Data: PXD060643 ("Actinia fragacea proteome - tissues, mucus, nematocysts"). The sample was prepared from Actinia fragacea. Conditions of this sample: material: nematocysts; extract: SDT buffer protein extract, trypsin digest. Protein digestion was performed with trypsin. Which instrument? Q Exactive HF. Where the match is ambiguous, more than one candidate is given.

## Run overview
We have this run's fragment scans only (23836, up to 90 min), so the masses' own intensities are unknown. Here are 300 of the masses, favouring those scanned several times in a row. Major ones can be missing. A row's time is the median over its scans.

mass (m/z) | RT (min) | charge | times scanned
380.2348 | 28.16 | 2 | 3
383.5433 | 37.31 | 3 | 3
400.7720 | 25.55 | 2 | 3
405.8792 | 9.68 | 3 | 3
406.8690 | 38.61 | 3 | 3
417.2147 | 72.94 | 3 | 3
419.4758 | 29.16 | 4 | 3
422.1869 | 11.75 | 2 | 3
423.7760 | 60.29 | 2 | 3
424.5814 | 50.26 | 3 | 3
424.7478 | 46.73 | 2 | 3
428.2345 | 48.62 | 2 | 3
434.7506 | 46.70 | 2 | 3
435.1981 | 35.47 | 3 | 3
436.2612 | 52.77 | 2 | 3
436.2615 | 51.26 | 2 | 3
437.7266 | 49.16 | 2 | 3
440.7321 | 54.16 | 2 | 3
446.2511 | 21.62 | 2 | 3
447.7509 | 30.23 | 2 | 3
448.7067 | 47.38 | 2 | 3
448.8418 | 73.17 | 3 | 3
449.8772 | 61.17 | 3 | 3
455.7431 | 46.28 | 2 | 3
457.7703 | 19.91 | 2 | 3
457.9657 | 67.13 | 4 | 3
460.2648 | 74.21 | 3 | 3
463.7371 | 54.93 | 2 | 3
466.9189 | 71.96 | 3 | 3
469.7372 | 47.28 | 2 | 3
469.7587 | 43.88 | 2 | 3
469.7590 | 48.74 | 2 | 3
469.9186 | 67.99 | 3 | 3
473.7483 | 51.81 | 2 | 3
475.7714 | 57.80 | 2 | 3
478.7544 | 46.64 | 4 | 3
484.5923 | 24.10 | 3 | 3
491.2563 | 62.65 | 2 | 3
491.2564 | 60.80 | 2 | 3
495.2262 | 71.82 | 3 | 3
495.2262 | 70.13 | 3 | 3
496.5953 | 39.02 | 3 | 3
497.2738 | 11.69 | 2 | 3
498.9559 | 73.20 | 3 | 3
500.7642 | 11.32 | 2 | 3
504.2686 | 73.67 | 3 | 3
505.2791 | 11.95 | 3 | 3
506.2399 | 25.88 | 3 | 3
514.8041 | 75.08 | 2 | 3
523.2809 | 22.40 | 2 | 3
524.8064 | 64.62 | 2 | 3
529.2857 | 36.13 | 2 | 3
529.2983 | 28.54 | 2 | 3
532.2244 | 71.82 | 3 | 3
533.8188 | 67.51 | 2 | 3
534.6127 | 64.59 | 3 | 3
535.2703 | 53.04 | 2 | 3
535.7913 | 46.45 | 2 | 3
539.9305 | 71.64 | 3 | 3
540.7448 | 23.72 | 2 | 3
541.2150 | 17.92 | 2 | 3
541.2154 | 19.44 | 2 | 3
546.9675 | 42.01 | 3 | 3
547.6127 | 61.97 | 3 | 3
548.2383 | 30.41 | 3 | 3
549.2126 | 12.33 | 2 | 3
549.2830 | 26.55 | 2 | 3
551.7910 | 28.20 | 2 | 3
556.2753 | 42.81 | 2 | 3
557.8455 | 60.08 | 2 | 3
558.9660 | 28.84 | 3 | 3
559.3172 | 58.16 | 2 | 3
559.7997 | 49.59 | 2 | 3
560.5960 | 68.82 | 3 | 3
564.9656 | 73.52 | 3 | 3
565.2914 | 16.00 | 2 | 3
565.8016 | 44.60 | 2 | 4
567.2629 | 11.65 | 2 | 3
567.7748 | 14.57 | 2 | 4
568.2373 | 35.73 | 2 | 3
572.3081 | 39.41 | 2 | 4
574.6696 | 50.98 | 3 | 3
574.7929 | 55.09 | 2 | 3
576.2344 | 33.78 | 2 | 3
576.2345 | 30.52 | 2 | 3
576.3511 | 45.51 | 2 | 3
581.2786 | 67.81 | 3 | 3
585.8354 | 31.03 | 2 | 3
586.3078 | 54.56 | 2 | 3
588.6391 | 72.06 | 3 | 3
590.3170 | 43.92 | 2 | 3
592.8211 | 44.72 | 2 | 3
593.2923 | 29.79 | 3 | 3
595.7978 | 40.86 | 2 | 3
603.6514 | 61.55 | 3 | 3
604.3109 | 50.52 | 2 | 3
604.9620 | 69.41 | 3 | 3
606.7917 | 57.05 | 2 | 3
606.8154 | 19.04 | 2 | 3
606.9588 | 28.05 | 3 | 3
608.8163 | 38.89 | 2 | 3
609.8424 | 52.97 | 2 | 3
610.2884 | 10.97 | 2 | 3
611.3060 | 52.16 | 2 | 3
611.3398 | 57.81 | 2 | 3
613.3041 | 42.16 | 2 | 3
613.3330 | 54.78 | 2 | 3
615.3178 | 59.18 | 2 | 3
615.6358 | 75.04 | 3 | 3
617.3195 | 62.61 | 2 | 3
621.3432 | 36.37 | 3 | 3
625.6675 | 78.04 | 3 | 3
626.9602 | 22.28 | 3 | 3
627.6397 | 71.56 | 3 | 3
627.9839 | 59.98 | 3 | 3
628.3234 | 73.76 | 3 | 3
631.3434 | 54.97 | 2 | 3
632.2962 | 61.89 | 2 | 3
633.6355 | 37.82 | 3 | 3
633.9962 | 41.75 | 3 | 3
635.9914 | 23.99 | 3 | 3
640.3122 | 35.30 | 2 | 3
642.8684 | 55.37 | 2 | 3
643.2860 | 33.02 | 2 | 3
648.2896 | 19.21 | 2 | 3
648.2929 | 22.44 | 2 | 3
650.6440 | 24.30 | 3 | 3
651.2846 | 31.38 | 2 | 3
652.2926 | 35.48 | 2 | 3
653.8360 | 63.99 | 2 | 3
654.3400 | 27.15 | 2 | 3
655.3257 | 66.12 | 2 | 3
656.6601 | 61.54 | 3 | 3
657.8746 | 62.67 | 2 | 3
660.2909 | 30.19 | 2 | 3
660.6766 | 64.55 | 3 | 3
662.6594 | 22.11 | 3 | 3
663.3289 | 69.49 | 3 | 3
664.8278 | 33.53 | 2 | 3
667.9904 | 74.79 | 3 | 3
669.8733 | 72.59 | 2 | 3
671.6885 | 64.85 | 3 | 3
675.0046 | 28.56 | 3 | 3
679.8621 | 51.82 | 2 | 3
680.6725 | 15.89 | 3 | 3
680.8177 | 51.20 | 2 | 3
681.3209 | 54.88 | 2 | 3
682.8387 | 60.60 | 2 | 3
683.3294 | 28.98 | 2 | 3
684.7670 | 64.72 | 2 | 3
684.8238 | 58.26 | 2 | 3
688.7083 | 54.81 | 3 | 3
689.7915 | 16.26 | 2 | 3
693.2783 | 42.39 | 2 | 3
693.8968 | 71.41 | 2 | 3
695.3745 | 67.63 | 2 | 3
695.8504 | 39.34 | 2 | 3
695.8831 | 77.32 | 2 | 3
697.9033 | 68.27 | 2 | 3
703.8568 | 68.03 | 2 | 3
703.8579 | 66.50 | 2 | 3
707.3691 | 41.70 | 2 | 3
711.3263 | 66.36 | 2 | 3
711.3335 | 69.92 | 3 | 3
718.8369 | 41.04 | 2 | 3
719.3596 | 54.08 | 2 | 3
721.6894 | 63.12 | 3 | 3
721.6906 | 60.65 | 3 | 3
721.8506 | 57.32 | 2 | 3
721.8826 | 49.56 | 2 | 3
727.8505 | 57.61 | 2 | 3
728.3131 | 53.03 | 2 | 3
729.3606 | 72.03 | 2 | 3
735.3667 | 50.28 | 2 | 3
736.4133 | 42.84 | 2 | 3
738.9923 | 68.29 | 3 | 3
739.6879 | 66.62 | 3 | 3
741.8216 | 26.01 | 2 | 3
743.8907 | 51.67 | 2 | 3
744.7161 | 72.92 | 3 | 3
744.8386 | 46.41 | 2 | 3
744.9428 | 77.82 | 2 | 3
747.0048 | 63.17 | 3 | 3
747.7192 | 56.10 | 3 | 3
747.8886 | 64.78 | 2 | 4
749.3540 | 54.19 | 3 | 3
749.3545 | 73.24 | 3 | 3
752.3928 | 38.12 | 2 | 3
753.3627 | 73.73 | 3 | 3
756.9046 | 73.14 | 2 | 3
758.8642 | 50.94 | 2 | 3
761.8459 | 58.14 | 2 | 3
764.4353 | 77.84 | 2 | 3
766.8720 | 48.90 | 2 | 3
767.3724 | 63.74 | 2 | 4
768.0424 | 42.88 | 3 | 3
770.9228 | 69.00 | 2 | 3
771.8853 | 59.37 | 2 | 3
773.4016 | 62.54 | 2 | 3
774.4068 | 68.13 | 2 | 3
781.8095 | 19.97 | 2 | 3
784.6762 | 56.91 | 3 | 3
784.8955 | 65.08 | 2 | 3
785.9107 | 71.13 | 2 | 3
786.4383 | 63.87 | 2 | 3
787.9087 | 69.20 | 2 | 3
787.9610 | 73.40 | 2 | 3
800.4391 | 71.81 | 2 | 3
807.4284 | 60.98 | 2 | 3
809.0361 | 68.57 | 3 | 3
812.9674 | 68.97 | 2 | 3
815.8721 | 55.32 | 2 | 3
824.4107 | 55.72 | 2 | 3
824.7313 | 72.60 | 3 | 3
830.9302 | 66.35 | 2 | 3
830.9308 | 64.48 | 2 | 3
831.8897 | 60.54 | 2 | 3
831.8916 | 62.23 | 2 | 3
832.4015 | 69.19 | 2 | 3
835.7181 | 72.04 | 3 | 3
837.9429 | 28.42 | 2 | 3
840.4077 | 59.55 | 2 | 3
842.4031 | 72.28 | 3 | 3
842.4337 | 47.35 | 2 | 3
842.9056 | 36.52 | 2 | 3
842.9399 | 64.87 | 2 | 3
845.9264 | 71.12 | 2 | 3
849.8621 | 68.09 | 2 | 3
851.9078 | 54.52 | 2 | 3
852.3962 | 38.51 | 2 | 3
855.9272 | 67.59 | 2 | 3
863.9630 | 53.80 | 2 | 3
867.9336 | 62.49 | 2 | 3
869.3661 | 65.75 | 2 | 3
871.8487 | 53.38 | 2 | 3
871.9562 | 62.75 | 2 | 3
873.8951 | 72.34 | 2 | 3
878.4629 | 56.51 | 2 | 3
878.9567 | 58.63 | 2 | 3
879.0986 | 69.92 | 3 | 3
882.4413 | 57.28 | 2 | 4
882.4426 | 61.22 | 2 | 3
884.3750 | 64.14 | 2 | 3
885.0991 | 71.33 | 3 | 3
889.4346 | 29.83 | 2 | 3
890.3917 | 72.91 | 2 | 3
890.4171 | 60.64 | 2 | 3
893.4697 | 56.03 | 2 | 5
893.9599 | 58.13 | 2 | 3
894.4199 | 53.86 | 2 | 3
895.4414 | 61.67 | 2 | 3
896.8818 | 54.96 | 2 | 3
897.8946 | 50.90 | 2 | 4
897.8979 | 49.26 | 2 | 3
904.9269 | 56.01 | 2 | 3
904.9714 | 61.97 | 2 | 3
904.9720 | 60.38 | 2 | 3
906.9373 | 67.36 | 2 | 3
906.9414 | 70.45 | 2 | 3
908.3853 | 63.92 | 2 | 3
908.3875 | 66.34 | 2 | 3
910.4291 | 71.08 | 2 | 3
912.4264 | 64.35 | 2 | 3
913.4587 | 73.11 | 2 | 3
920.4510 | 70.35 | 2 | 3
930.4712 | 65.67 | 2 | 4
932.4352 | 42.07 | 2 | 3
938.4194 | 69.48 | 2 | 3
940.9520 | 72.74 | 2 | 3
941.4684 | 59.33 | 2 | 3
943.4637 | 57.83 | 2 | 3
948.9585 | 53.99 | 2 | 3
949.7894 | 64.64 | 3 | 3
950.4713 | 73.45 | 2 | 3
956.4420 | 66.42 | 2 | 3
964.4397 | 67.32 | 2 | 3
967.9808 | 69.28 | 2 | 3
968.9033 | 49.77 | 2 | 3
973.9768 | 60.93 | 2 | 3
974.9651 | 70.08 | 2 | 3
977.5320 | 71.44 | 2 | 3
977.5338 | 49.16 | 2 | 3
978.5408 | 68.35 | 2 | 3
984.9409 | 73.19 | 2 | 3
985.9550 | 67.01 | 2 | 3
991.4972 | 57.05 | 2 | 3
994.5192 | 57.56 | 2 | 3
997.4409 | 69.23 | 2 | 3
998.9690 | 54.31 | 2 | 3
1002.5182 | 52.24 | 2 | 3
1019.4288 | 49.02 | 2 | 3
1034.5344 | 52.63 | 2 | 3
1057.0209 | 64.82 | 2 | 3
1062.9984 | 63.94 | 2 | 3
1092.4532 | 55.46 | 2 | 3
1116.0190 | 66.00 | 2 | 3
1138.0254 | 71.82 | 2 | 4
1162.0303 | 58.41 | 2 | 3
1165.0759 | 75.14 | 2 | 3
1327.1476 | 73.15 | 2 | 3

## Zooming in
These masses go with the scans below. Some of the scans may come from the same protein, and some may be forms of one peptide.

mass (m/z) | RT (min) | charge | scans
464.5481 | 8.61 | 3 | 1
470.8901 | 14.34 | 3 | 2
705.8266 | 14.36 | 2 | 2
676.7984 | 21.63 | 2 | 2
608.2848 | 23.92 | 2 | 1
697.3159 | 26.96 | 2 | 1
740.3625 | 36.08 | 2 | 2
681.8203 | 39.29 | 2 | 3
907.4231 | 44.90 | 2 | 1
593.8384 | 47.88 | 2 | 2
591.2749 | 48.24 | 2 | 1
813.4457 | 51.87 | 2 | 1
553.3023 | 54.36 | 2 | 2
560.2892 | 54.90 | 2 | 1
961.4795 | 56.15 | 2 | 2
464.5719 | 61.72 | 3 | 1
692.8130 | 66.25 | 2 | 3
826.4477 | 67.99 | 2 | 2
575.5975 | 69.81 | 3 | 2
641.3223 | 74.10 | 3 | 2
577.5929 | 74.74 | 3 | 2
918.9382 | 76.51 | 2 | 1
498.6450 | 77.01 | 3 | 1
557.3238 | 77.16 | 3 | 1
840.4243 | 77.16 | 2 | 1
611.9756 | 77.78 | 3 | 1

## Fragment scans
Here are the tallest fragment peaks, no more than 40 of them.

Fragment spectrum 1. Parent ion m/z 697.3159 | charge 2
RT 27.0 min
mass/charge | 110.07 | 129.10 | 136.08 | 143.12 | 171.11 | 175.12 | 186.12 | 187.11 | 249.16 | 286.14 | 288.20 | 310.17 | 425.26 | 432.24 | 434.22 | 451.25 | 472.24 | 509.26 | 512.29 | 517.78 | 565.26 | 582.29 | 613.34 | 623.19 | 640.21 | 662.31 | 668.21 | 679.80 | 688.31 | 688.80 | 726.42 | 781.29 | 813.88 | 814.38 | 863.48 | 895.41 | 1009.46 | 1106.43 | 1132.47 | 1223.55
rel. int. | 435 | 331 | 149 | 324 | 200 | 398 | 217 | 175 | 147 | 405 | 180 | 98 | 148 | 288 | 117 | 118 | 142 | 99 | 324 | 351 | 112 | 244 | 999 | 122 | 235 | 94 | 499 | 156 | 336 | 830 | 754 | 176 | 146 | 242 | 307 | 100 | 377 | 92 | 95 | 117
Plausible peptides:
#1 C[Pyro-carbamidomethyl]TDGNHLTSHLR (confidence 70%)
Source protein: Blue chromoprotein 2 (A0A1D7XF02, Actinia tenebrosa), if the peptide is right
Peaks accounted for: 175.12 -> y1 | 288.20 -> y2 | 425.26 -> y3 | 512.29 -> y4 | 613.34 -> y5 | 726.42 -> y6 | 863.48 -> y7 | 432.24 -> y7^2+ | 517.78 -> y9^2+ | 668.21 -> b6 | 781.29 -> b7 | 1106.43 -> b10 | 509.26 -> y9-NH3^2+ | 640.21 -> a6 | 688.31 -> p-H2O^2+ | 688.80 -> p-NH3^2+ | 110.07 -> imm. H

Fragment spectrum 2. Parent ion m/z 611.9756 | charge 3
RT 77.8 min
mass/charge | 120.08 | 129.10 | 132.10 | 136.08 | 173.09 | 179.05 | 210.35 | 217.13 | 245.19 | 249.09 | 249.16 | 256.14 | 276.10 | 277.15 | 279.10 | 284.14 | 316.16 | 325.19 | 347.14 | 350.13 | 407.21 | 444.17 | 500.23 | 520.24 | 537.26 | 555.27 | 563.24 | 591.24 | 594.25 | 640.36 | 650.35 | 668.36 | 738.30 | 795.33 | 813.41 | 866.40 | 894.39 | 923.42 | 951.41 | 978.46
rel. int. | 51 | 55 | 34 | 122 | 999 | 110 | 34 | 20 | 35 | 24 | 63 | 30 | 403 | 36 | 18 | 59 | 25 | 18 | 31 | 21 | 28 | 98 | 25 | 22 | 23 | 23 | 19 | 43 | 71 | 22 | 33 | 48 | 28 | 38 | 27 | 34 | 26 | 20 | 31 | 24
Plausible peptides:
#1 ITEGGPLPFAYDILAPC[Carbamidomethyl] (confidence 90%)
Source protein: Blue chromoprotein 2 (A0A1D7XF02, Actinia tenebrosa)
Peaks accounted for: 179.05 -> y1 | 276.10 -> y2 | 347.14 -> y3 | 555.27 -> b6 | 668.36 -> b7 | 537.26 -> b6-H2O | 650.35 -> b7-H2O | 640.36 -> a7 | 316.16 -> int(PFA) | 325.19 -> int(GGPL) | 350.13 -> int(AYD) | 594.25 -> int(PFAYD) | 120.08 -> imm. F | 136.08 -> imm. Y

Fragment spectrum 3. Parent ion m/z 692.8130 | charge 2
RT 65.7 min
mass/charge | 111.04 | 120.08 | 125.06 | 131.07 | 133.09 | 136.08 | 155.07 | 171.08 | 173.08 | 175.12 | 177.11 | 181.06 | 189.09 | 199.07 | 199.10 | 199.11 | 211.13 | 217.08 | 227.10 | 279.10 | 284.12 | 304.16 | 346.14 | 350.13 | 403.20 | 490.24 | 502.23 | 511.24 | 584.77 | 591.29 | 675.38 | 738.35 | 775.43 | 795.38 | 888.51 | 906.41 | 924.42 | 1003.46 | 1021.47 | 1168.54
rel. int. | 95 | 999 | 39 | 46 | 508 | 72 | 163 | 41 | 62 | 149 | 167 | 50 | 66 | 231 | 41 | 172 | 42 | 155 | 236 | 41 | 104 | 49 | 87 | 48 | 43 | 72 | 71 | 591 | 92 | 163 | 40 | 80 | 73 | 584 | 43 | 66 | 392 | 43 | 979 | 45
Plausible peptides:
#1 ESFPEGFTWER (confidence 99%)
Source protein: a variant or close relative of Blue chromoprotein 2 (A0A1D7XF02, Actinia tenebrosa)
Peaks accounted for: 175.12 -> y1 | 304.16 -> y2 | 490.24 -> y3 | 591.29 -> y4 | 738.35 -> y5 | 795.38 -> y6 | 924.42 -> y7 | 1021.47 -> y8 | 511.24 -> y8^2+ | 1168.54 -> y9 | 584.77 -> y9^2+ | 217.08 -> b2 | 906.41 -> y7-H2O | 1003.46 -> y8-H2O | 502.23 -> y8-H2O^2+ | 199.07 -> b2-H2O | 346.14 -> b3-H2O | 189.09 -> a2 | 199.11 -> int(PE-CO) | 227.10 -> int(PE) | 284.12 -> int(PEG) | 120.08 -> imm. F

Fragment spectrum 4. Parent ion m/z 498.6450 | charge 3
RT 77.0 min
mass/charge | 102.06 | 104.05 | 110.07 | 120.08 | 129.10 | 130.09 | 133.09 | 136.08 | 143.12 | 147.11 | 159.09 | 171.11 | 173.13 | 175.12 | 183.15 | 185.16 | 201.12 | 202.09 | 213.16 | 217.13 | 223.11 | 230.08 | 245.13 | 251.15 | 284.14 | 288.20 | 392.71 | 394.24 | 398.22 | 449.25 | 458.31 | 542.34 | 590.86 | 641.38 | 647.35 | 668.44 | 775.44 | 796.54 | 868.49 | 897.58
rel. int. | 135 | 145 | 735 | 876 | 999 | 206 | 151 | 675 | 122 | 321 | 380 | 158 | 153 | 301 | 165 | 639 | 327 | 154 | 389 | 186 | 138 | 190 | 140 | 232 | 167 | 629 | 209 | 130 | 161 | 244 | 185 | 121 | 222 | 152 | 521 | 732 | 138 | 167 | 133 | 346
Plausible peptides:
#1 LVTPWTKPIIIGR (confidence 99%)
Source protein: Isocitrate dehydrogenase [NADP] (LOC116307767, A0A6P8J1Y7, Actinia tenebrosa)
Peaks accounted for: 175.12 -> y1 | 458.31 -> y4 | 668.44 -> y6 | 796.54 -> y7 | 897.58 -> y8 | 542.34 -> y9^2+ | 590.86 -> y10^2+ | 394.24 -> y10^3+ | 641.38 -> y11^2+ | 213.16 -> b2 | 185.16 -> a2 | 159.09 -> imm. W

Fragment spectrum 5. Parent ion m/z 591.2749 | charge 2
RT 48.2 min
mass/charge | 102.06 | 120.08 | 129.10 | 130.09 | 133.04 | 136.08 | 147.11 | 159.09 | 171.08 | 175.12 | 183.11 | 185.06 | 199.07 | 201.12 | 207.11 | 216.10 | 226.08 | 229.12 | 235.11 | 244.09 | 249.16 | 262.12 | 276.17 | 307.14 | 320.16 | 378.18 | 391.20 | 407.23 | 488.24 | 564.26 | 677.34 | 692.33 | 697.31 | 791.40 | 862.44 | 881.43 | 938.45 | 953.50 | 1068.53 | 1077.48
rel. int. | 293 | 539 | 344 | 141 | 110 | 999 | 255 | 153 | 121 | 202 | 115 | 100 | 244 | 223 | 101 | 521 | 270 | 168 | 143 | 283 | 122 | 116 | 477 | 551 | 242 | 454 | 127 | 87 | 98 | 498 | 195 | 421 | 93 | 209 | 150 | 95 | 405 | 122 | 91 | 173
Plausible peptides:
#1 NEGGFIWAC[Carbamidomethyl]K (confidence 99%)
Source protein: Isocitrate dehydrogenase [NADP] (LOC116307767, A0A6P8J1Y7, Actinia tenebrosa)
Peaks accounted for: 147.11 -> y1 | 307.14 -> y2 | 378.18 -> y3 | 564.26 -> y4 | 677.34 -> y5 | 881.43 -> y7 | 938.45 -> y8 | 244.09 -> b2 | 129.10 -> y1-H2O | 130.09 -> y1-NH3 | 226.08 -> b2-H2O | 216.10 -> a2 | 262.12 -> int(GGF) | 102.06 -> imm. E | 120.08 -> imm. F | 133.04 -> imm. C(cam) | 159.09 -> imm. W

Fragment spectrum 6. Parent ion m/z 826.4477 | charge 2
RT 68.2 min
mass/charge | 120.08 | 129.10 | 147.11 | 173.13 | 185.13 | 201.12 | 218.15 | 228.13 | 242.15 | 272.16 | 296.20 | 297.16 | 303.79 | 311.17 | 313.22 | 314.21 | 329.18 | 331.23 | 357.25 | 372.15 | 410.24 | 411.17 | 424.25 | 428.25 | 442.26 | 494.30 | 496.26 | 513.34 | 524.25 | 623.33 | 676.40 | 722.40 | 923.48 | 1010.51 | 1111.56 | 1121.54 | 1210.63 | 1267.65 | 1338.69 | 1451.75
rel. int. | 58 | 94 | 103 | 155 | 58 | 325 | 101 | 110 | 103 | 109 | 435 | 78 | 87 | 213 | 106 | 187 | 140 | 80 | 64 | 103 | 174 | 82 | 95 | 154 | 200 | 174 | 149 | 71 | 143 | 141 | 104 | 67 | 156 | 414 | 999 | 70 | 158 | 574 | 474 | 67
Plausible peptides:
#1 ISIAGVTSSNVEYLAK (confidence 99%)
Source protein: Aspartate aminotransferase, mitochondrial (LOC116288528, A0A6P8H6T5, Actinia tenebrosa)
Peaks accounted for: 147.11 -> y1 | 218.15 -> y2 | 331.23 -> y3 | 494.30 -> y4 | 623.33 -> y5 | 722.40 -> y6 | 923.48 -> y8 | 1010.51 -> y9 | 1111.56 -> y10 | 1210.63 -> y11 | 1267.65 -> y12 | 1338.69 -> y13 | 201.12 -> b2 | 314.21 -> b3 | 442.26 -> b5 | 129.10 -> y1-H2O | 313.22 -> y3-H2O | 296.20 -> b3-H2O | 424.25 -> b5-H2O | 173.13 -> a2 | 185.13 -> int(IA) | 228.13 -> int(AGV) | 242.15 -> int(IAG) | 272.16 -> int(SIA) | 329.18 -> int(SIAG)

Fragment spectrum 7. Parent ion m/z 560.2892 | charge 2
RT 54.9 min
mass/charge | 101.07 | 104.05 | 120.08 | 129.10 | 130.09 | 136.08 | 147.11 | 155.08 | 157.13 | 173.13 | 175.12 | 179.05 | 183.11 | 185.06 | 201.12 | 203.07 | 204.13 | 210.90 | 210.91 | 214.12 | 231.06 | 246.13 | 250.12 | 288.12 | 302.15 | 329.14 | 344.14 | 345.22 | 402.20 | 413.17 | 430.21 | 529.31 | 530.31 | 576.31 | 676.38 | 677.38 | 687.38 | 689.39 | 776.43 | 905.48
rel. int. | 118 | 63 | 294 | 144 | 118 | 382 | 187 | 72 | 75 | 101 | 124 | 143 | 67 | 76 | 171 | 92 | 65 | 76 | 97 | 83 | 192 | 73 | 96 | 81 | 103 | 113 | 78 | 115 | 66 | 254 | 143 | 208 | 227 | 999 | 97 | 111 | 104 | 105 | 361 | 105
Plausible peptides:
#1 DDISLPGFQK (confidence 99%)
Source protein: Ferritin (LOC116295308, A0A6P8I269, Actinia tenebrosa)
Peaks accounted for: 147.11 -> y1 | 576.31 -> y5 | 689.39 -> y6 | 776.43 -> y7 | 231.06 -> b2 | 344.14 -> b3 | 129.10 -> y1-H2O | 130.09 -> y1-NH3 | 413.17 -> b4-H2O | 203.07 -> a2 | 155.08 -> int(PG) | 173.13 -> int(IS-CO) | 183.11 -> int(IS-H2O) | 201.12 -> int(IS) | 302.15 -> int(PGF) | 430.21 -> int(PGFQ) | 101.07 -> imm. Q | 120.08 -> imm. F

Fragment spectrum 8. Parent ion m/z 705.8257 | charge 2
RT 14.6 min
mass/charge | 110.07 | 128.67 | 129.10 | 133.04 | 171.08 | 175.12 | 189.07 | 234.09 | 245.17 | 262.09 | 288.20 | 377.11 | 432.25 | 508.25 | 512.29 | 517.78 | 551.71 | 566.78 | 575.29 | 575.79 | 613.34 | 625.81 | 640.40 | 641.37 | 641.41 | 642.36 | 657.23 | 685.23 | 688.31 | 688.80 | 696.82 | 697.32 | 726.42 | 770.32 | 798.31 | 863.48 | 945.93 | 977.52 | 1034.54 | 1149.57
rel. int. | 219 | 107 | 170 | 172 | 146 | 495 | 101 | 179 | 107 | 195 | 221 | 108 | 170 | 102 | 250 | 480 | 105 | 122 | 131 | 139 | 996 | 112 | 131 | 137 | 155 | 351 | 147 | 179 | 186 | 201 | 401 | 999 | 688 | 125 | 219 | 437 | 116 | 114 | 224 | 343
Plausible peptides:
#1 C[Carbamidomethyl]TDGNHLTSHLR (confidence 90%)
Source protein: Blue chromoprotein 2 (A0A1D7XF02, Actinia tenebrosa)
Peaks accounted for: 175.12 -> y1 | 288.20 -> y2 | 512.29 -> y4 | 613.34 -> y5 | 726.42 -> y6 | 863.48 -> y7 | 432.25 -> y7^2+ | 977.52 -> y8 | 1034.54 -> y9 | 517.78 -> y9^2+ | 1149.57 -> y10 | 575.29 -> y10^2+ | 625.81 -> y11^2+ | 262.09 -> b2 | 377.11 -> b3 | 685.23 -> b6 | 798.31 -> b7 | 566.78 -> y10-NH3^2+ | 133.04 -> a1 | 234.09 -> a2 | 657.23 -> a6 | 770.32 -> a7 | 696.82 -> p-H2O^2+ | 697.32 -> p-NH3^2+ | 110.07 -> imm. H | 575.79 -> y10^2+ isotope

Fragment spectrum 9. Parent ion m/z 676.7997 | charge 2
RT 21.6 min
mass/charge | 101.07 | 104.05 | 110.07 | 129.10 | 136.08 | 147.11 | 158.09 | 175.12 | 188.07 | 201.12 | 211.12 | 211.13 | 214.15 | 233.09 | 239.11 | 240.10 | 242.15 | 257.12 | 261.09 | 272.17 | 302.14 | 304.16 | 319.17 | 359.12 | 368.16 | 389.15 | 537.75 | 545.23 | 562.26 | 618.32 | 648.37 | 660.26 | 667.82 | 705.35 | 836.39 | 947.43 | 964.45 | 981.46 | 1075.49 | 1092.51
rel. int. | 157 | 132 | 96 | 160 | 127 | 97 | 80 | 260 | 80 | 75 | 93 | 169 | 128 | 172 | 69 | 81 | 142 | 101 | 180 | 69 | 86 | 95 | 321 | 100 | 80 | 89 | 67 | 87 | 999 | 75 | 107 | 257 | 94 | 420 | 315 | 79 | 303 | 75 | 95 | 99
Plausible peptides:
#1 MEQQMSSENIR (confidence 99%)
Source protein: Trichohyalin-like isoform X1 (LOC116302387, A0A6P8IMB6, Actinia tenebrosa)
Peaks accounted for: 175.12 -> y1 | 618.32 -> y5 | 705.35 -> y6 | 836.39 -> y7 | 964.45 -> y8 | 1092.51 -> y9 | 261.09 -> b2 | 389.15 -> b3 | 158.09 -> y1-NH3 | 947.43 -> y8-NH3 | 1075.49 -> y9-NH3 | 537.75 -> y9-H2O^2+ | 233.09 -> a2 | 101.07 -> imm. Q | 104.05 -> imm. M

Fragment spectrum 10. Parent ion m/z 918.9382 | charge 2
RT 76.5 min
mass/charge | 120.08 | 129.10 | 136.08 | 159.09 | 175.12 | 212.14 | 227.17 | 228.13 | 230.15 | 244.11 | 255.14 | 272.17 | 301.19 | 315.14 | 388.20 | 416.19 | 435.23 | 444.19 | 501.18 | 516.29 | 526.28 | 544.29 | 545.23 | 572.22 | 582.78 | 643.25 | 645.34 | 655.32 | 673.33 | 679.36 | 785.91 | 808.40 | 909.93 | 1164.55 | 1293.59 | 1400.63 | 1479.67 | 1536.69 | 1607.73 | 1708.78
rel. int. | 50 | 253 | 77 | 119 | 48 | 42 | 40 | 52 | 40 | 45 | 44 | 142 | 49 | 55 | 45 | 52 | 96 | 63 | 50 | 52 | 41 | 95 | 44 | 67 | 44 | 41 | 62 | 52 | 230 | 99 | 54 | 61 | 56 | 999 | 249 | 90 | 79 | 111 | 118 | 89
Plausible peptides:
#1 KTAGWEPC[Carbamidomethyl]VEMLYPR (confidence 99%)
Source protein: Blue chromoprotein 2 (A0A1D7XF02, Actinia tenebrosa)
Peaks accounted for: 175.12 -> y1 | 272.17 -> y2 | 435.23 -> y3 | 679.36 -> y5 | 808.40 -> y6 | 1164.55 -> y9 | 582.78 -> y9^2+ | 1293.59 -> y10 | 1479.67 -> y11 | 1536.69 -> y12 | 1607.73 -> y13 | 1708.78 -> y14 | 230.15 -> b2 | 301.19 -> b3 | 544.29 -> b5 | 673.33 -> b6 | 255.14 -> y2-NH3 | 212.14 -> b2-H2O | 526.28 -> b5-H2O | 655.32 -> b6-H2O | 516.29 -> a5 | 645.34 -> a6 | 909.93 -> p-H2O^2+ | 244.11 -> int(GW) | 315.14 -> int(AGW) | 416.19 -> int(TAGW) | 444.19 -> int(AGWE) | 136.08 -> imm. Y | 159.09 -> imm. W

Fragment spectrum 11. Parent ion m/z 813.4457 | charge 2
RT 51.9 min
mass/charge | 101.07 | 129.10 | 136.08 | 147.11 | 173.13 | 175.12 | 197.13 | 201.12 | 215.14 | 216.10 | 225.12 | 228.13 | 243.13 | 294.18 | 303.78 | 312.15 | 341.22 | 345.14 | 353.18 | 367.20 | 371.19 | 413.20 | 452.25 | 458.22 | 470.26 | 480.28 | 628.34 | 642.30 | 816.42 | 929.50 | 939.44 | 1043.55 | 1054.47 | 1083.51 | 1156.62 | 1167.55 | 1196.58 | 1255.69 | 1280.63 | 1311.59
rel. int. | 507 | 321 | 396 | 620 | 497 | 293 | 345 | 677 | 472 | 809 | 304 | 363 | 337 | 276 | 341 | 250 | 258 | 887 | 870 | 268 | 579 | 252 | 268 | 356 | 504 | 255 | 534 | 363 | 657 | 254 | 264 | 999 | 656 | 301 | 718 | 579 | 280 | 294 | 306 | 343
Plausible peptides:
#1 EIQVINLGQSSNPVK (confidence 99%)
Source protein: non-specific serine/threonine protein kinase (LOC116296561, A0A6P8HYS1, Actinia tenebrosa)
Peaks accounted for: 147.11 -> y1 | 816.42 -> y8 | 929.50 -> y9 | 1043.55 -> y10 | 1156.62 -> y11 | 1255.69 -> y12 | 243.13 -> b2 | 371.19 -> b3 | 470.26 -> b4 | 129.10 -> y1-H2O | 225.12 -> b2-H2O | 353.18 -> b3-H2O | 452.25 -> b4-H2O | 215.14 -> a2 | 341.22 -> int(IQV) | 101.07 -> imm. Q
Likely co-fragmented peptide: TNELIDNEESSVFK (2+), giving 216.10 -> b2 | 294.18 -> y2 | 345.14 -> b3 | 458.22 -> b4 | 480.28 -> y4 | 939.44 -> y8 | 1054.47 -> y9 | 1167.55 -> y10 | 1280.63 -> y11

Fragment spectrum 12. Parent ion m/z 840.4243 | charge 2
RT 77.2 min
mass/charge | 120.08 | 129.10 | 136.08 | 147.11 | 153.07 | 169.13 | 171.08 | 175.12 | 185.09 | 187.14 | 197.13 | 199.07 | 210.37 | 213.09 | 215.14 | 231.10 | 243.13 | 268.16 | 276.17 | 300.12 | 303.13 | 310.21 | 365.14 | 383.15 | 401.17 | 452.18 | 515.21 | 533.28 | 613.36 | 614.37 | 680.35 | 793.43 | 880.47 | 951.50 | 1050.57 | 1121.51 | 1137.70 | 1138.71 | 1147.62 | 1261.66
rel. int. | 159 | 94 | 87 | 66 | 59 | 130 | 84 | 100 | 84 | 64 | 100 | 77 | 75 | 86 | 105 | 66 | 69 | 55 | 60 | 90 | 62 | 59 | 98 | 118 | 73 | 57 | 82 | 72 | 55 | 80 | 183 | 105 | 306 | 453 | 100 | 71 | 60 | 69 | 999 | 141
Plausible peptides:
#1 ETSTNPVASIFAWTR (confidence 99%)
Source protein: Isocitrate dehydrogenase [NADP] (LOC116307767, A0A6P8J1Y7, Actinia tenebrosa)
Peaks accounted for: 175.12 -> y1 | 276.17 -> y2 | 533.28 -> y4 | 680.35 -> y5 | 793.43 -> y6 | 880.47 -> y7 | 951.50 -> y8 | 1050.57 -> y9 | 1147.62 -> y10 | 1261.66 -> y11 | 231.10 -> b2 | 213.09 -> b2-H2O | 300.12 -> b3-H2O | 401.17 -> b4-H2O | 515.21 -> b5-H2O | 169.13 -> int(PV-CO) | 197.13 -> int(PV) | 268.16 -> int(PVA) | 303.13 -> int(STN) | 120.08 -> imm. F

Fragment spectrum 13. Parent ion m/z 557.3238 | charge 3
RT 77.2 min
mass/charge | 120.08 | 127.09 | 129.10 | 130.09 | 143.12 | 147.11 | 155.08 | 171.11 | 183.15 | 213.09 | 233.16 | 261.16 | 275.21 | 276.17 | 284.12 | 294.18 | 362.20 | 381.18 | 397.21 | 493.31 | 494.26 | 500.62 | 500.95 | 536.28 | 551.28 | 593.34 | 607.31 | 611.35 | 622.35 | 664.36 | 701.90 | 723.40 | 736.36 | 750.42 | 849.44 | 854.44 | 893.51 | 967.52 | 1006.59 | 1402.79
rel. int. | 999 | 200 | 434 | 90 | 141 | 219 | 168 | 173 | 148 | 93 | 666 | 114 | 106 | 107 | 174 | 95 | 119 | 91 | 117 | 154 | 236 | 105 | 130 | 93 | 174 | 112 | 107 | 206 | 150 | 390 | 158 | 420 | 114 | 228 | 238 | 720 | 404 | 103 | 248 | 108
Plausible peptides:
#1 LGPPDAILGITEAFKK (confidence 99%)
Source protein: Aspartate aminotransferase, mitochondrial (LOC116288528, A0A6P8H6T5, Actinia tenebrosa)
Peaks accounted for: 147.11 -> y1 | 275.21 -> y2 | 493.31 -> y4 | 622.35 -> y5 | 723.40 -> y6 | 362.20 -> y6^2+ | 893.51 -> y8 | 1006.59 -> y9 | 1402.79 -> y13 | 701.90 -> y13^2+ | 750.42 -> y14^2+ | 500.62 -> y14^3+ | 171.11 -> b2 | 551.28 -> b6 | 664.36 -> b7 | 129.10 -> y1-H2O | 130.09 -> y1-NH3 | 143.12 -> a2 | 127.09 -> int(GP-CO) | 155.08 -> int(GP) | 213.09 -> int(PD) | 276.17 -> int(FK) | 284.12 -> int(PDA) | 381.18 -> int(PPDA) | 397.21 -> int(PDAI) | 494.26 -> int(PPDAI) | 120.08 -> imm. F | 500.95 -> y14^3+ isotope

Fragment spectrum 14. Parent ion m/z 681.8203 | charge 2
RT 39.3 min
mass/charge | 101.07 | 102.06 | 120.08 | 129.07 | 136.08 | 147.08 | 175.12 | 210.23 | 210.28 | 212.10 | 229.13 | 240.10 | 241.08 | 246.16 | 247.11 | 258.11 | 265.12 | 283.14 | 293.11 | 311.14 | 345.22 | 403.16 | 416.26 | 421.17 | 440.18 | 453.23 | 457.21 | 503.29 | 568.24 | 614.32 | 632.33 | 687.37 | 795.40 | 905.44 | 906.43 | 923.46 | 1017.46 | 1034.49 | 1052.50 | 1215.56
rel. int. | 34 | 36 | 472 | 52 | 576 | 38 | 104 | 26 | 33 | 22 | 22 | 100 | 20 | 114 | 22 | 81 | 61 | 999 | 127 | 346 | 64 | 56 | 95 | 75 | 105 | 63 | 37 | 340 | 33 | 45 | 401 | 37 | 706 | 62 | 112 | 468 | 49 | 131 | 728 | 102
Plausible peptides:
#1 FYEQYESAVAR (confidence 99%)
Source protein: Blue chromoprotein 2 (A0A1D7XF02, Actinia tenebrosa)
Peaks accounted for: 175.12 -> y1 | 246.16 -> y2 | 345.22 -> y3 | 416.26 -> y4 | 503.29 -> y5 | 632.33 -> y6 | 795.40 -> y7 | 923.46 -> y8 | 1052.50 -> y9 | 1215.56 -> y10 | 311.14 -> b2 | 440.18 -> b3 | 568.24 -> b4 | 229.13 -> y2-NH3 | 614.32 -> y6-H2O | 905.44 -> y8-H2O | 906.43 -> y8-NH3 | 453.23 -> y8-H2O^2+ | 1034.49 -> y9-H2O | 283.14 -> a2 | 240.10 -> int(EQ-H2O) | 258.11 -> int(EQ) | 265.12 -> int(YE-CO) | 293.11 -> int(YE) | 403.16 -> int(YEQ-H2O) | 421.17 -> int(YEQ) | 101.07 -> imm. Q | 102.06 -> imm. E | 120.08 -> imm. F | 136.08 -> imm. Y

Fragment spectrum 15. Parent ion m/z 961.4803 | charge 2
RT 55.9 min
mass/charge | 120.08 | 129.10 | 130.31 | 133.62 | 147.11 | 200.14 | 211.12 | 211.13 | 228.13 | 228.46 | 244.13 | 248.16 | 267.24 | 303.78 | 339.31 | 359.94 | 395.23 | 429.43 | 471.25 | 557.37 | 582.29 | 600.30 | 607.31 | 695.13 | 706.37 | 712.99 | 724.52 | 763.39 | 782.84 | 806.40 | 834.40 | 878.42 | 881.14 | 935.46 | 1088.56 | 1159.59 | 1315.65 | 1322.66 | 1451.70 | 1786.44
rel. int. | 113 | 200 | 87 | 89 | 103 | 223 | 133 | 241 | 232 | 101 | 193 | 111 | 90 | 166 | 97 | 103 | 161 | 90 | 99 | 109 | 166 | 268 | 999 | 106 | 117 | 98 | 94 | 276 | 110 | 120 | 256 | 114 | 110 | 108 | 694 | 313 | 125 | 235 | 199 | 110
Plausible peptides:
#1 NLDKEYAPIDGVPDFTK (confidence 99%)
Source protein: Aspartate aminotransferase, mitochondrial (LOC116288528, A0A6P8H6T5, Actinia tenebrosa)
Peaks accounted for: 147.11 -> y1 | 248.16 -> y2 | 395.23 -> y3 | 607.31 -> y5 | 706.37 -> y6 | 763.39 -> y7 | 878.42 -> y8 | 1088.56 -> y10 | 1159.59 -> y11 | 1322.66 -> y12 | 1451.70 -> y13 | 228.13 -> b2 | 471.25 -> b4 | 600.30 -> b5 | 834.40 -> b7 | 1315.65 -> b12 | 129.10 -> y1-H2O | 582.29 -> b5-H2O | 200.14 -> a2 | 806.40 -> a7 | 244.13 -> int(DK) | 120.08 -> imm. F

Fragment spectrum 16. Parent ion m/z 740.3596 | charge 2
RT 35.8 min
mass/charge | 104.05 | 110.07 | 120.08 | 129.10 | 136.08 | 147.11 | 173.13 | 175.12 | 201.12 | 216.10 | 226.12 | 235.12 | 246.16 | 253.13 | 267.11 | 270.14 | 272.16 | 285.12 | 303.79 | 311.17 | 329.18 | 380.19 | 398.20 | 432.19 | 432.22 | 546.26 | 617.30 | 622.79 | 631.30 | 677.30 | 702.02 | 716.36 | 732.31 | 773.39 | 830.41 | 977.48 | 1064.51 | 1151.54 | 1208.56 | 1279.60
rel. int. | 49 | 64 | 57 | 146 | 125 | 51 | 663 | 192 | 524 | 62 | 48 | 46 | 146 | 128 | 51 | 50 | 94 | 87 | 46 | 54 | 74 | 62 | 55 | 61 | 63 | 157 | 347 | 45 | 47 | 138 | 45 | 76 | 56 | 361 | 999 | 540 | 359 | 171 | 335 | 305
Plausible peptides:
#1 SIAGSSFGGVANGEAR (confidence 90%)
Source protein: Trichohyalin-like isoform X1 (LOC116302387, A0A6P8IMB6, Actinia tenebrosa)
Peaks accounted for: 175.12 -> y1 | 246.16 -> y2 | 432.22 -> y4 | 546.26 -> y5 | 617.30 -> y6 | 716.36 -> y7 | 773.39 -> y8 | 830.41 -> y9 | 977.48 -> y10 | 1064.51 -> y11 | 1151.54 -> y12 | 1208.56 -> y13 | 1279.60 -> y14 | 201.12 -> b2 | 272.16 -> b3 | 329.18 -> b4 | 631.30 -> y14-H2O^2+ | 311.17 -> b4-H2O | 398.20 -> b5-H2O | 173.13 -> a2 | 216.10 -> int(AGS) | 120.08 -> imm. F

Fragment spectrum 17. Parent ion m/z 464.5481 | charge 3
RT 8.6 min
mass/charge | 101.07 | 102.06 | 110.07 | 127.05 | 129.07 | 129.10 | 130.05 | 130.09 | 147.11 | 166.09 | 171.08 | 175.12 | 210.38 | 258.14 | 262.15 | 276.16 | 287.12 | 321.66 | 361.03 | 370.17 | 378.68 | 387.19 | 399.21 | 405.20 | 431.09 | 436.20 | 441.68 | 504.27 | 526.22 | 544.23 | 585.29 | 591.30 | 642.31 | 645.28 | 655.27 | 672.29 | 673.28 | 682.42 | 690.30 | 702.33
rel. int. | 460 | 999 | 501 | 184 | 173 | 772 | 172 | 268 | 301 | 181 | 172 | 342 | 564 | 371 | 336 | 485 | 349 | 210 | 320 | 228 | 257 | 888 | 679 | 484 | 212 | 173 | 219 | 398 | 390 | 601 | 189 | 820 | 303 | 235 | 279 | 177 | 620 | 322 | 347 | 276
Plausible peptides:
#1 EREEEQSVEEK (confidence 99%)
Source protein: Trichohyalin-like isoform X1 (LOC116302387, A0A6P8IMB6, Actinia tenebrosa)
Peaks accounted for: 147.11 -> y1 | 276.16 -> y2 | 405.20 -> y3 | 504.27 -> y4 | 591.30 -> y5 | 544.23 -> b4 | 673.28 -> b5 | 129.10 -> y1-H2O | 130.09 -> y1-NH3 | 258.14 -> y2-H2O | 387.19 -> y3-H2O | 702.33 -> y6-NH3 | 526.22 -> b4-H2O | 655.27 -> b5-H2O | 102.06 -> a1 | 645.28 -> a5 | 101.07 -> imm. Q

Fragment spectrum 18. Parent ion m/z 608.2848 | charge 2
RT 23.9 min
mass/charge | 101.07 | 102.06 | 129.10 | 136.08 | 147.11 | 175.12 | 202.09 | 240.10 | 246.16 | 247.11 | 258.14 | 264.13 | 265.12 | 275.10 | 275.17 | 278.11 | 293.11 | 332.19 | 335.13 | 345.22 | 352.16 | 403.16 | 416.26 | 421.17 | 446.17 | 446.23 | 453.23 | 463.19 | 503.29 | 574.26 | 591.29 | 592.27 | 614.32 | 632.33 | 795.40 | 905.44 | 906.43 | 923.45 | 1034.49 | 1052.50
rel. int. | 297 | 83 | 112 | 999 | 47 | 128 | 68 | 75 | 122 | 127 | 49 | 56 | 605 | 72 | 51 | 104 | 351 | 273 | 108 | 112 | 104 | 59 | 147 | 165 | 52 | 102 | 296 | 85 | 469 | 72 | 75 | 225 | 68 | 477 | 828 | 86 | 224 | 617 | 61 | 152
Against scan 14, the neutral mass is about 147.07 Da lighter. Shared peaks include scan 14's y2, y3, y4, y5, y6, y7, y8 and y9. Moved by the same mass: that scan's b3 to 293.11 (b2 here), b4 to 421.17 (b3 here).
Plausible peptides:
#1 YEQYESAVAR (confidence 99%)
Source protein: Blue chromoprotein 2 (A0A1D7XF02, Actinia tenebrosa)
Peaks accounted for: 175.12 -> y1 | 246.16 -> y2 | 345.22 -> y3 | 416.26 -> y4 | 503.29 -> y5 | 632.33 -> y6 | 795.40 -> y7 | 923.45 -> y8 | 1052.50 -> y9 | 293.11 -> b2 | 421.17 -> b3 | 614.32 -> y6-H2O | 905.44 -> y8-H2O | 906.43 -> y8-NH3 | 453.23 -> y8-H2O^2+ | 1034.49 -> y9-H2O | 275.10 -> b2-H2O | 403.16 -> b3-H2O | 265.12 -> a2 | 258.14 -> int(SAV) | 101.07 -> imm. Q | 102.06 -> imm. E | 136.08 -> imm. Y

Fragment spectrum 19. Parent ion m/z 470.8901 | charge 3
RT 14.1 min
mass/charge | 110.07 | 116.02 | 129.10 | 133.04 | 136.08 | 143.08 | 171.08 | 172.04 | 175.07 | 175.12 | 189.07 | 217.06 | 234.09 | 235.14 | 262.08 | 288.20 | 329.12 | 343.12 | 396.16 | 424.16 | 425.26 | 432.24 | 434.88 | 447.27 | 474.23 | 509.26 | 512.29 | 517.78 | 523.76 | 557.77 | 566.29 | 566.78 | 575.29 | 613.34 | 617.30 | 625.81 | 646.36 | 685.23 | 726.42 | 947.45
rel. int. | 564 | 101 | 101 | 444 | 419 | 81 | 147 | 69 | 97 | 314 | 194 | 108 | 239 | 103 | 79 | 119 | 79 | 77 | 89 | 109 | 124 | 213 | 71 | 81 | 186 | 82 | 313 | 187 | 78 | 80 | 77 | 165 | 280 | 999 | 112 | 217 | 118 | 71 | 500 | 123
Same neutral mass as scan 8, in a different charge state. The peaks in common include that scan's y2, y4, y5, y6, y7^2+, y9^2+, y10^2+ and y11^2+.
Plausible peptides:
#1 C[Carbamidomethyl]TDGNHLTSHLR (confidence 99%)
Source protein: Blue chromoprotein 2 (A0A1D7XF02, Actinia tenebrosa)
Peaks accounted for: 175.12 -> y1 | 288.20 -> y2 | 425.26 -> y3 | 512.29 -> y4 | 613.34 -> y5 | 726.42 -> y6 | 432.24 -> y7^2+ | 517.78 -> y9^2+ | 575.29 -> y10^2+ | 625.81 -> y11^2+ | 262.08 -> b2 | 685.23 -> b6 | 343.12 -> b6^2+ | 509.26 -> y9-NH3^2+ | 566.29 -> y10-H2O^2+ | 566.78 -> y10-NH3^2+ | 617.30 -> y11-NH3^2+ | 133.04 -> a1 | 234.09 -> a2 | 424.16 -> int(DGNH) | 110.07 -> imm. H

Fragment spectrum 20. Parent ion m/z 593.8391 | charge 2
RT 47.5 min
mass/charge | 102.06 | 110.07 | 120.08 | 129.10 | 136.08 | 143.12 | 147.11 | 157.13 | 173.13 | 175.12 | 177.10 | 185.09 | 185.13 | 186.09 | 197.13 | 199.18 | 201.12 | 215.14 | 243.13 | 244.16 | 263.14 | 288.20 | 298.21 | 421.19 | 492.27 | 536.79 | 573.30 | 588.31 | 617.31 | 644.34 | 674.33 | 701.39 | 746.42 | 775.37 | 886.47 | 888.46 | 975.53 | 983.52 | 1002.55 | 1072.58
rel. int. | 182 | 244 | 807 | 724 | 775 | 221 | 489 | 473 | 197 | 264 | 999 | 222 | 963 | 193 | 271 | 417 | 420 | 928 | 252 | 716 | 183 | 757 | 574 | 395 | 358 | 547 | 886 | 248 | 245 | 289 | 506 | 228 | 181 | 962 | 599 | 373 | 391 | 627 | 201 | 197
Plausible peptides:
#1 LALITGPVGC[Carbamidomethyl]GK selected as M+1 (confidence 99%)
Source protein: Multidrug resistance-associated protein 4-like (LOC116297521, A0A6P8I1G3, Actinia tenebrosa)
Peaks accounted for: 147.11 -> y1 | 421.19 -> y4 | 617.31 -> y6 | 674.33 -> y7 | 775.37 -> y8 | 888.46 -> y9 | 1072.58 -> y11 | 536.79 -> y11^2+ | 185.13 -> b2 | 298.21 -> b3 | 129.10 -> y1-H2O | 983.52 -> y10-H2O | 492.27 -> y10-H2O^2+ | 157.13 -> a2

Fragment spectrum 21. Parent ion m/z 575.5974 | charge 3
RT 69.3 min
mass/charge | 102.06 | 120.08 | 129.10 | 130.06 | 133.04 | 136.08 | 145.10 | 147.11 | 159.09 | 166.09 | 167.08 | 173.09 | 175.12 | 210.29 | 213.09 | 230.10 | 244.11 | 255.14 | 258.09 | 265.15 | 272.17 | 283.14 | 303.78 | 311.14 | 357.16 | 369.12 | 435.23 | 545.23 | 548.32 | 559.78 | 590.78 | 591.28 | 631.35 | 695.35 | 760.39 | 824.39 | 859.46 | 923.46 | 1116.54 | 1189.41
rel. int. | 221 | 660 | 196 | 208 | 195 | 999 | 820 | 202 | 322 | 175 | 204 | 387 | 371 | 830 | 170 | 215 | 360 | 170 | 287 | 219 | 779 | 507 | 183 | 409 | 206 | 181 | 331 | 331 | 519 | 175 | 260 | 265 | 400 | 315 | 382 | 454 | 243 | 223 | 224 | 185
Relative to scan 10, this peptide measures about 112.09 Da lighter. The peaks in common include scan 10's y1, y2 and y3.
Plausible peptides:
#1 TAGWEPC[Carbamidomethyl]VEM[Oxidation]LYPR (confidence 99%)
Source protein: Blue chromoprotein 2 (A0A1D7XF02, Actinia tenebrosa)
Peaks accounted for: 175.12 -> y1 | 272.17 -> y2 | 435.23 -> y3 | 548.32 -> y4 | 695.35 -> y5 | 824.39 -> y6 | 923.46 -> y7 | 590.78 -> y9^2+ | 173.09 -> b2 | 545.23 -> b5 | 255.14 -> y2-NH3 | 631.35 -> y5-CH4SO | 760.39 -> y6-CH4SO | 859.46 -> y7-CH4SO | 1116.54 -> y9-CH4SO | 145.10 -> a2 | 230.10 -> int(PC[Carbamidomethyl]-CO) | 244.11 -> int(GW) | 258.09 -> int(PC[Carbamidomethyl]) | 357.16 -> int(PC[Carbamidomethyl]V) | 102.06 -> imm. E | 133.04 -> imm. C(cam) | 136.08 -> imm. Y | 159.09 -> imm. W | 591.28 -> y9^2+ isotope

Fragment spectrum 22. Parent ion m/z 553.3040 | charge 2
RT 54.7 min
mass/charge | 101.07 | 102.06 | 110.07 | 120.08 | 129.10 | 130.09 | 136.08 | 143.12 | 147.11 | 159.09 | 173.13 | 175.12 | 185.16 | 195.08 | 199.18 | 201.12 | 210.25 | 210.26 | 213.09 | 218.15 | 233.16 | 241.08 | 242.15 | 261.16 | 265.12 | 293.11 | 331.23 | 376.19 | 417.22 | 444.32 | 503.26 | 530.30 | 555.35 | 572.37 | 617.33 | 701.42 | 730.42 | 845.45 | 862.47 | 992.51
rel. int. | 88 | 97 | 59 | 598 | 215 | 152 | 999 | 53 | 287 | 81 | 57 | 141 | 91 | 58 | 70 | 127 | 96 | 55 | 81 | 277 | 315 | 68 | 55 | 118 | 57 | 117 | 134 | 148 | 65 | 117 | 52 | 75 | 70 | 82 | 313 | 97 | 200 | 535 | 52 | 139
Plausible peptides:
#1 LFDLSIQNR (confidence 99%)
Source protein: Isocitrate dehydrogenase [NADP] (LOC116307767, A0A6P8J1Y7, Actinia tenebrosa)
Peaks accounted for: 175.12 -> y1 | 417.22 -> y3 | 530.30 -> y4 | 617.33 -> y5 | 730.42 -> y6 | 845.45 -> y7 | 992.51 -> y8 | 261.16 -> b2 | 376.19 -> b3 | 233.16 -> a2 | 173.13 -> int(LS-CO) | 201.12 -> int(LS) | 242.15 -> int(IQ) | 101.07 -> imm. Q | 120.08 -> imm. F

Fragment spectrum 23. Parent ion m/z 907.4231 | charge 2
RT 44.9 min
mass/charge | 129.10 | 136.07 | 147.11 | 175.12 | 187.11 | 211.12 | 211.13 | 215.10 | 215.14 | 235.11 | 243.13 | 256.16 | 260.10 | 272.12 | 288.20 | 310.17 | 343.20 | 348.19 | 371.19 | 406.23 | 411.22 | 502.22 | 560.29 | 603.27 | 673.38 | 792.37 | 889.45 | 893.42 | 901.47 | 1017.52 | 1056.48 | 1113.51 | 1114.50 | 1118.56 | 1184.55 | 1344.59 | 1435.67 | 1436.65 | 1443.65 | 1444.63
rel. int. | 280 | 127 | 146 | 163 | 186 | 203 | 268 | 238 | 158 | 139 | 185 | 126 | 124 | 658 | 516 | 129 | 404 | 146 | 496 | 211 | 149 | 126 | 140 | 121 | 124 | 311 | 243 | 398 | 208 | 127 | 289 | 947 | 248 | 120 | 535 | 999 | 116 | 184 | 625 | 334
Plausible peptides:
#1 DVGVVC[Carbamidomethyl]AGYTGSSASDIR (confidence 99%)
Source protein: Scavenger receptor cysteine-rich type 1 protein M130-like (LOC116306028, A0A6P8IWY9, Actinia tenebrosa)
Peaks accounted for: 175.12 -> y1 | 288.20 -> y2 | 792.37 -> y8 | 893.42 -> y9 | 1056.48 -> y10 | 1113.51 -> y11 | 1184.55 -> y12 | 1344.59 -> y13 | 1443.65 -> y14 | 215.10 -> b2 | 272.12 -> b3 | 371.19 -> b4 | 187.11 -> a2 | 343.20 -> a4 | 256.16 -> int(VGV) | 260.10 -> int(VC[Carbamidomethyl]) | 136.07 -> imm. Y

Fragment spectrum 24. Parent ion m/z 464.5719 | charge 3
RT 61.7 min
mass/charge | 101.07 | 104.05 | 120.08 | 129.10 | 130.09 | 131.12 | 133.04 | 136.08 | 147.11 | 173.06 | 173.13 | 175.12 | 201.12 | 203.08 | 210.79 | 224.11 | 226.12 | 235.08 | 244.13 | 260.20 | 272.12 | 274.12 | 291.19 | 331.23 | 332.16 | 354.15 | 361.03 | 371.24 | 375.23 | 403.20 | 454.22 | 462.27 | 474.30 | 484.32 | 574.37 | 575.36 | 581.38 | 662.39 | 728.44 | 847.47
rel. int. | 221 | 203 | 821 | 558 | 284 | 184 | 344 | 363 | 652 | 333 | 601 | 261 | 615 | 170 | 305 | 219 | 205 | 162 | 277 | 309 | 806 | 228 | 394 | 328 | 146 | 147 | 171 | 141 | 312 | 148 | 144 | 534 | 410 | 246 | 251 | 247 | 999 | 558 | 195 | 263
Plausible peptides:
#1 DGVLC[Carbamidomethyl]GQSLMALK (confidence 99%)
Source protein: Blue chromoprotein 2 (A0A1D7XF02, Actinia tenebrosa)
Peaks accounted for: 147.11 -> y1 | 260.20 -> y2 | 331.23 -> y3 | 462.27 -> y4 | 575.36 -> y5 | 662.39 -> y6 | 847.47 -> y8 | 173.06 -> b2 | 272.12 -> b3 | 129.10 -> y1-H2O | 130.09 -> y1-NH3 | 244.13 -> a3 | 332.16 -> int(SLM) | 403.20 -> int(SLMA) | 101.07 -> imm. Q | 104.05 -> imm. M | 133.04 -> imm. C(cam)

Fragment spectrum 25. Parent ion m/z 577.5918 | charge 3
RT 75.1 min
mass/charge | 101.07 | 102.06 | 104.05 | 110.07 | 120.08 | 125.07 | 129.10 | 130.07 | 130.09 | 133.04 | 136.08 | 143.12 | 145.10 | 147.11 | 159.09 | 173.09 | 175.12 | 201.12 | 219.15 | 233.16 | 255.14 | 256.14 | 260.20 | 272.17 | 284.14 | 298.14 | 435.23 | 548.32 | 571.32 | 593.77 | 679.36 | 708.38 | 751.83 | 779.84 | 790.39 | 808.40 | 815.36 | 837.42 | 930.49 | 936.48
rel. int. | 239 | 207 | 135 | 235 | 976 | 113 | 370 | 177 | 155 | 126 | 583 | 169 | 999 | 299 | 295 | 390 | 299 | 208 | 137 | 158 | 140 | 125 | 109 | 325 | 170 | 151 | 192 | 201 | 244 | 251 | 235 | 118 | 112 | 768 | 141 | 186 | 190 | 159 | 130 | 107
Relative to scan 21, this peptide measures about 5.98 Da heavier. Shared peaks include that scan's b2, y1, y2, y3 and y4.
Plausible peptides:
#1 TAGWEPC[Carbamidomethyl]VEMLYPR and a sodium ion in place of a proton (+21.982 Da), position not fixed by the fragments (confidence 90%)
Source protein: Blue chromoprotein 2 (A0A1D7XF02, Actinia tenebrosa)
Peaks accounted for: 175.12 -> y1 | 272.17 -> y2 | 435.23 -> y3 | 548.32 -> y4 | 679.36 -> y5 | 808.40 -> y6 | 779.84 -> y12^2+ | 815.36 -> y13^2+ | 173.09 -> b2 | 255.14 -> y2-NH3 | 790.39 -> y6-H2O | 145.10 -> a2 | 102.06 -> imm. E | 104.05 -> imm. M | 133.04 -> imm. C(cam) | 136.08 -> imm. Y | 159.09 -> imm. W

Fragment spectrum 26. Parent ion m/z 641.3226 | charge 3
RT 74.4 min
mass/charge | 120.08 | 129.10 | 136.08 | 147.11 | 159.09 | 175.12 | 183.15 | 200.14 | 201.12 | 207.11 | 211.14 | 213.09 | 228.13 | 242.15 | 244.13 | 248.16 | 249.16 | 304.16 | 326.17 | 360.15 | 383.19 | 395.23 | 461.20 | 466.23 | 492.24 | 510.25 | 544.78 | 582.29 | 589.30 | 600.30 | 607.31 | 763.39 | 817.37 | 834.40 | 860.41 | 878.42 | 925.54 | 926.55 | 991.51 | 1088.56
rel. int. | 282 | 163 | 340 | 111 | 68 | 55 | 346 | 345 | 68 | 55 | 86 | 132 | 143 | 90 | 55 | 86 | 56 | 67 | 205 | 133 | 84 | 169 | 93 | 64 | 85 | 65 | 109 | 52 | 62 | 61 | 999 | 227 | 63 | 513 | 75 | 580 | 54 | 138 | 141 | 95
The same neutral mass as scan 15, in a different charge state, but 18 min later. Recurring here: that scan's b7, y1, y2, y3, y5, y7, y8 and y10.
Plausible peptides:
#1 NLDKEYAPIDGVPDFTK (confidence 99%)
Source protein: Aspartate aminotransferase, mitochondrial (LOC116288528, A0A6P8H6T5, Actinia tenebrosa)
Peaks accounted for: 147.11 -> y1 | 248.16 -> y2 | 395.23 -> y3 | 510.25 -> y4 | 607.31 -> y5 | 304.16 -> y5^2+ | 763.39 -> y7 | 878.42 -> y8 | 991.51 -> y9 | 1088.56 -> y10 | 544.78 -> y10^2+ | 228.13 -> b2 | 600.30 -> b5 | 834.40 -> b7 | 466.23 -> b8^2+ | 129.10 -> y1-H2O | 492.24 -> y4-H2O | 589.30 -> y5-H2O | 860.41 -> y8-H2O | 582.29 -> b5-H2O | 817.37 -> b7-NH3 | 200.14 -> a2 | 183.15 -> int(PI-CO) | 211.14 -> int(PI) | 213.09 -> int(PD) | 244.13 -> int(DK) | 326.17 -> int(PID) | 360.15 -> int(PDF) | 383.19 -> int(PIDG) | 461.20 -> int(EYAP) | 120.08 -> imm. F | 136.08 -> imm. Y

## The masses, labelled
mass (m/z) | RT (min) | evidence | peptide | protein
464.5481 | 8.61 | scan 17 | EREEEQSVEEK | Trichohyalin-like isoform X1 (A0A6P8IMB6)
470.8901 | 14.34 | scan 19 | C[Carbamidomethyl]TDGNHLTSHLR | Blue chromoprotein 2 (A0A1D7XF02)
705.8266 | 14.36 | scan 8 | C[Carbamidomethyl]TDGNHLTSHLR | Blue chromoprotein 2 (A0A1D7XF02)
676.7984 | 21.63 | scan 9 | MEQQMSSENIR | Trichohyalin-like isoform X1 (A0A6P8IMB6)
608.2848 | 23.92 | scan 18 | YEQYESAVAR | Blue chromoprotein 2 (A0A1D7XF02)
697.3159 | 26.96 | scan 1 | C[Pyro-carbamidomethyl]TDGNHLTSHLR (uncertain) | Blue chromoprotein 2 (A0A1D7XF02), if the peptide is right
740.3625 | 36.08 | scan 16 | SIAGSSFGGVANGEAR | Trichohyalin-like isoform X1 (A0A6P8IMB6)
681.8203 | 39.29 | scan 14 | FYEQYESAVAR | Blue chromoprotein 2 (A0A1D7XF02)
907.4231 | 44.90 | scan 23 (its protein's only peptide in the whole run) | DVGVVC[Carbamidomethyl]AGYTGSSASDIR | Scavenger receptor cysteine-rich type 1 protein M130-like (A0A6P8IWY9) (rests on one peptide)
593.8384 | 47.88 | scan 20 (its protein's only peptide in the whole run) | LALITGPVGC[Carbamidomethyl]GK selected as M+1 | Multidrug resistance-associated protein 4-like (A0A6P8I1G3) (rests on one peptide)
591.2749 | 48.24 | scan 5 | NEGGFIWAC[Carbamidomethyl]K | Isocitrate dehydrogenase [NADP] (A0A6P8J1Y7)
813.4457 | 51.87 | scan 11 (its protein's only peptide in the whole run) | EIQVINLGQSSNPVK | non-specific serine/threonine protein kinase (A0A6P8HYS1) (rests on one peptide)
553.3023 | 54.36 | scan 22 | LFDLSIQNR | Isocitrate dehydrogenase [NADP] (A0A6P8J1Y7)
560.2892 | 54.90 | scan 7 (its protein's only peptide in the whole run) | DDISLPGFQK | Ferritin (A0A6P8I269) (rests on one peptide)
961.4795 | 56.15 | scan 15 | NLDKEYAPIDGVPDFTK | Aspartate aminotransferase, mitochondrial (A0A6P8H6T5)
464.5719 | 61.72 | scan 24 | DGVLC[Carbamidomethyl]GQSLMALK | Blue chromoprotein 2 (A0A1D7XF02)
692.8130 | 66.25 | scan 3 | ESFPEGFTWER | a variant or close relative of Blue chromoprotein 2 (A0A1D7XF02)
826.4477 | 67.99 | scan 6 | ISIAGVTSSNVEYLAK | Aspartate aminotransferase, mitochondrial (A0A6P8H6T5)
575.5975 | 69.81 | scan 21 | TAGWEPC[Carbamidomethyl]VEM[Oxidation]LYPR | Blue chromoprotein 2 (A0A1D7XF02)
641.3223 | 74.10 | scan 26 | NLDKEYAPIDGVPDFTK | Aspartate aminotransferase, mitochondrial (A0A6P8H6T5)
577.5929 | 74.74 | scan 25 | TAGWEPC[Carbamidomethyl]VEMLYPR, carrying a sodium ion in place of a proton (+21.982 Da) at an undetermined site | Blue chromoprotein 2 (A0A1D7XF02)
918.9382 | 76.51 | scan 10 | KTAGWEPC[Carbamidomethyl]VEMLYPR | Blue chromoprotein 2 (A0A1D7XF02)
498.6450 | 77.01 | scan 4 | LVTPWTKPIIIGR | Isocitrate dehydrogenase [NADP] (A0A6P8J1Y7)
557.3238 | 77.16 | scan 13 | LGPPDAILGITEAFKK | Aspartate aminotransferase, mitochondrial (A0A6P8H6T5)
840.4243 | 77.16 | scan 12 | ETSTNPVASIFAWTR | Isocitrate dehydrogenase [NADP] (A0A6P8J1Y7)
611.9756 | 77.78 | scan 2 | ITEGGPLPFAYDILAPC[Carbamidomethyl] | Blue chromoprotein 2 (A0A1D7XF02)

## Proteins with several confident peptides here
- Scans 2, 3, 8, 10, 14, 18, 19, 21, 24 and 25: 8 peptides of Blue chromoprotein 2 (A0A1D7XF02, Actinia tenebrosa) or of its close relatives. Scan 1 may belong here too.
- Scans 4, 5, 12 and 22: 4 peptides of Isocitrate dehydrogenase [NADP] (LOC116307767, A0A6P8J1Y7, Actinia tenebrosa). These scans cover residues 40-48, 119-131, 260-269 and 323-337 of its 412 residues.
- Scans 6, 13, 15 and 26: 3 peptides of Aspartate aminotransferase, mitochondrial (LOC116288528, A0A6P8H6T5, Actinia tenebrosa). These scans cover residues 34-49, 87-103 and 259-274 of its 281 residues.
- Scans 9, 16 and 17: 3 peptides of Trichohyalin-like isoform X1 (LOC116302387, A0A6P8IMB6, Actinia tenebrosa). These scans cover residues 2025-2035, 2060-2070 and 2620-2635 of its 2645 residues.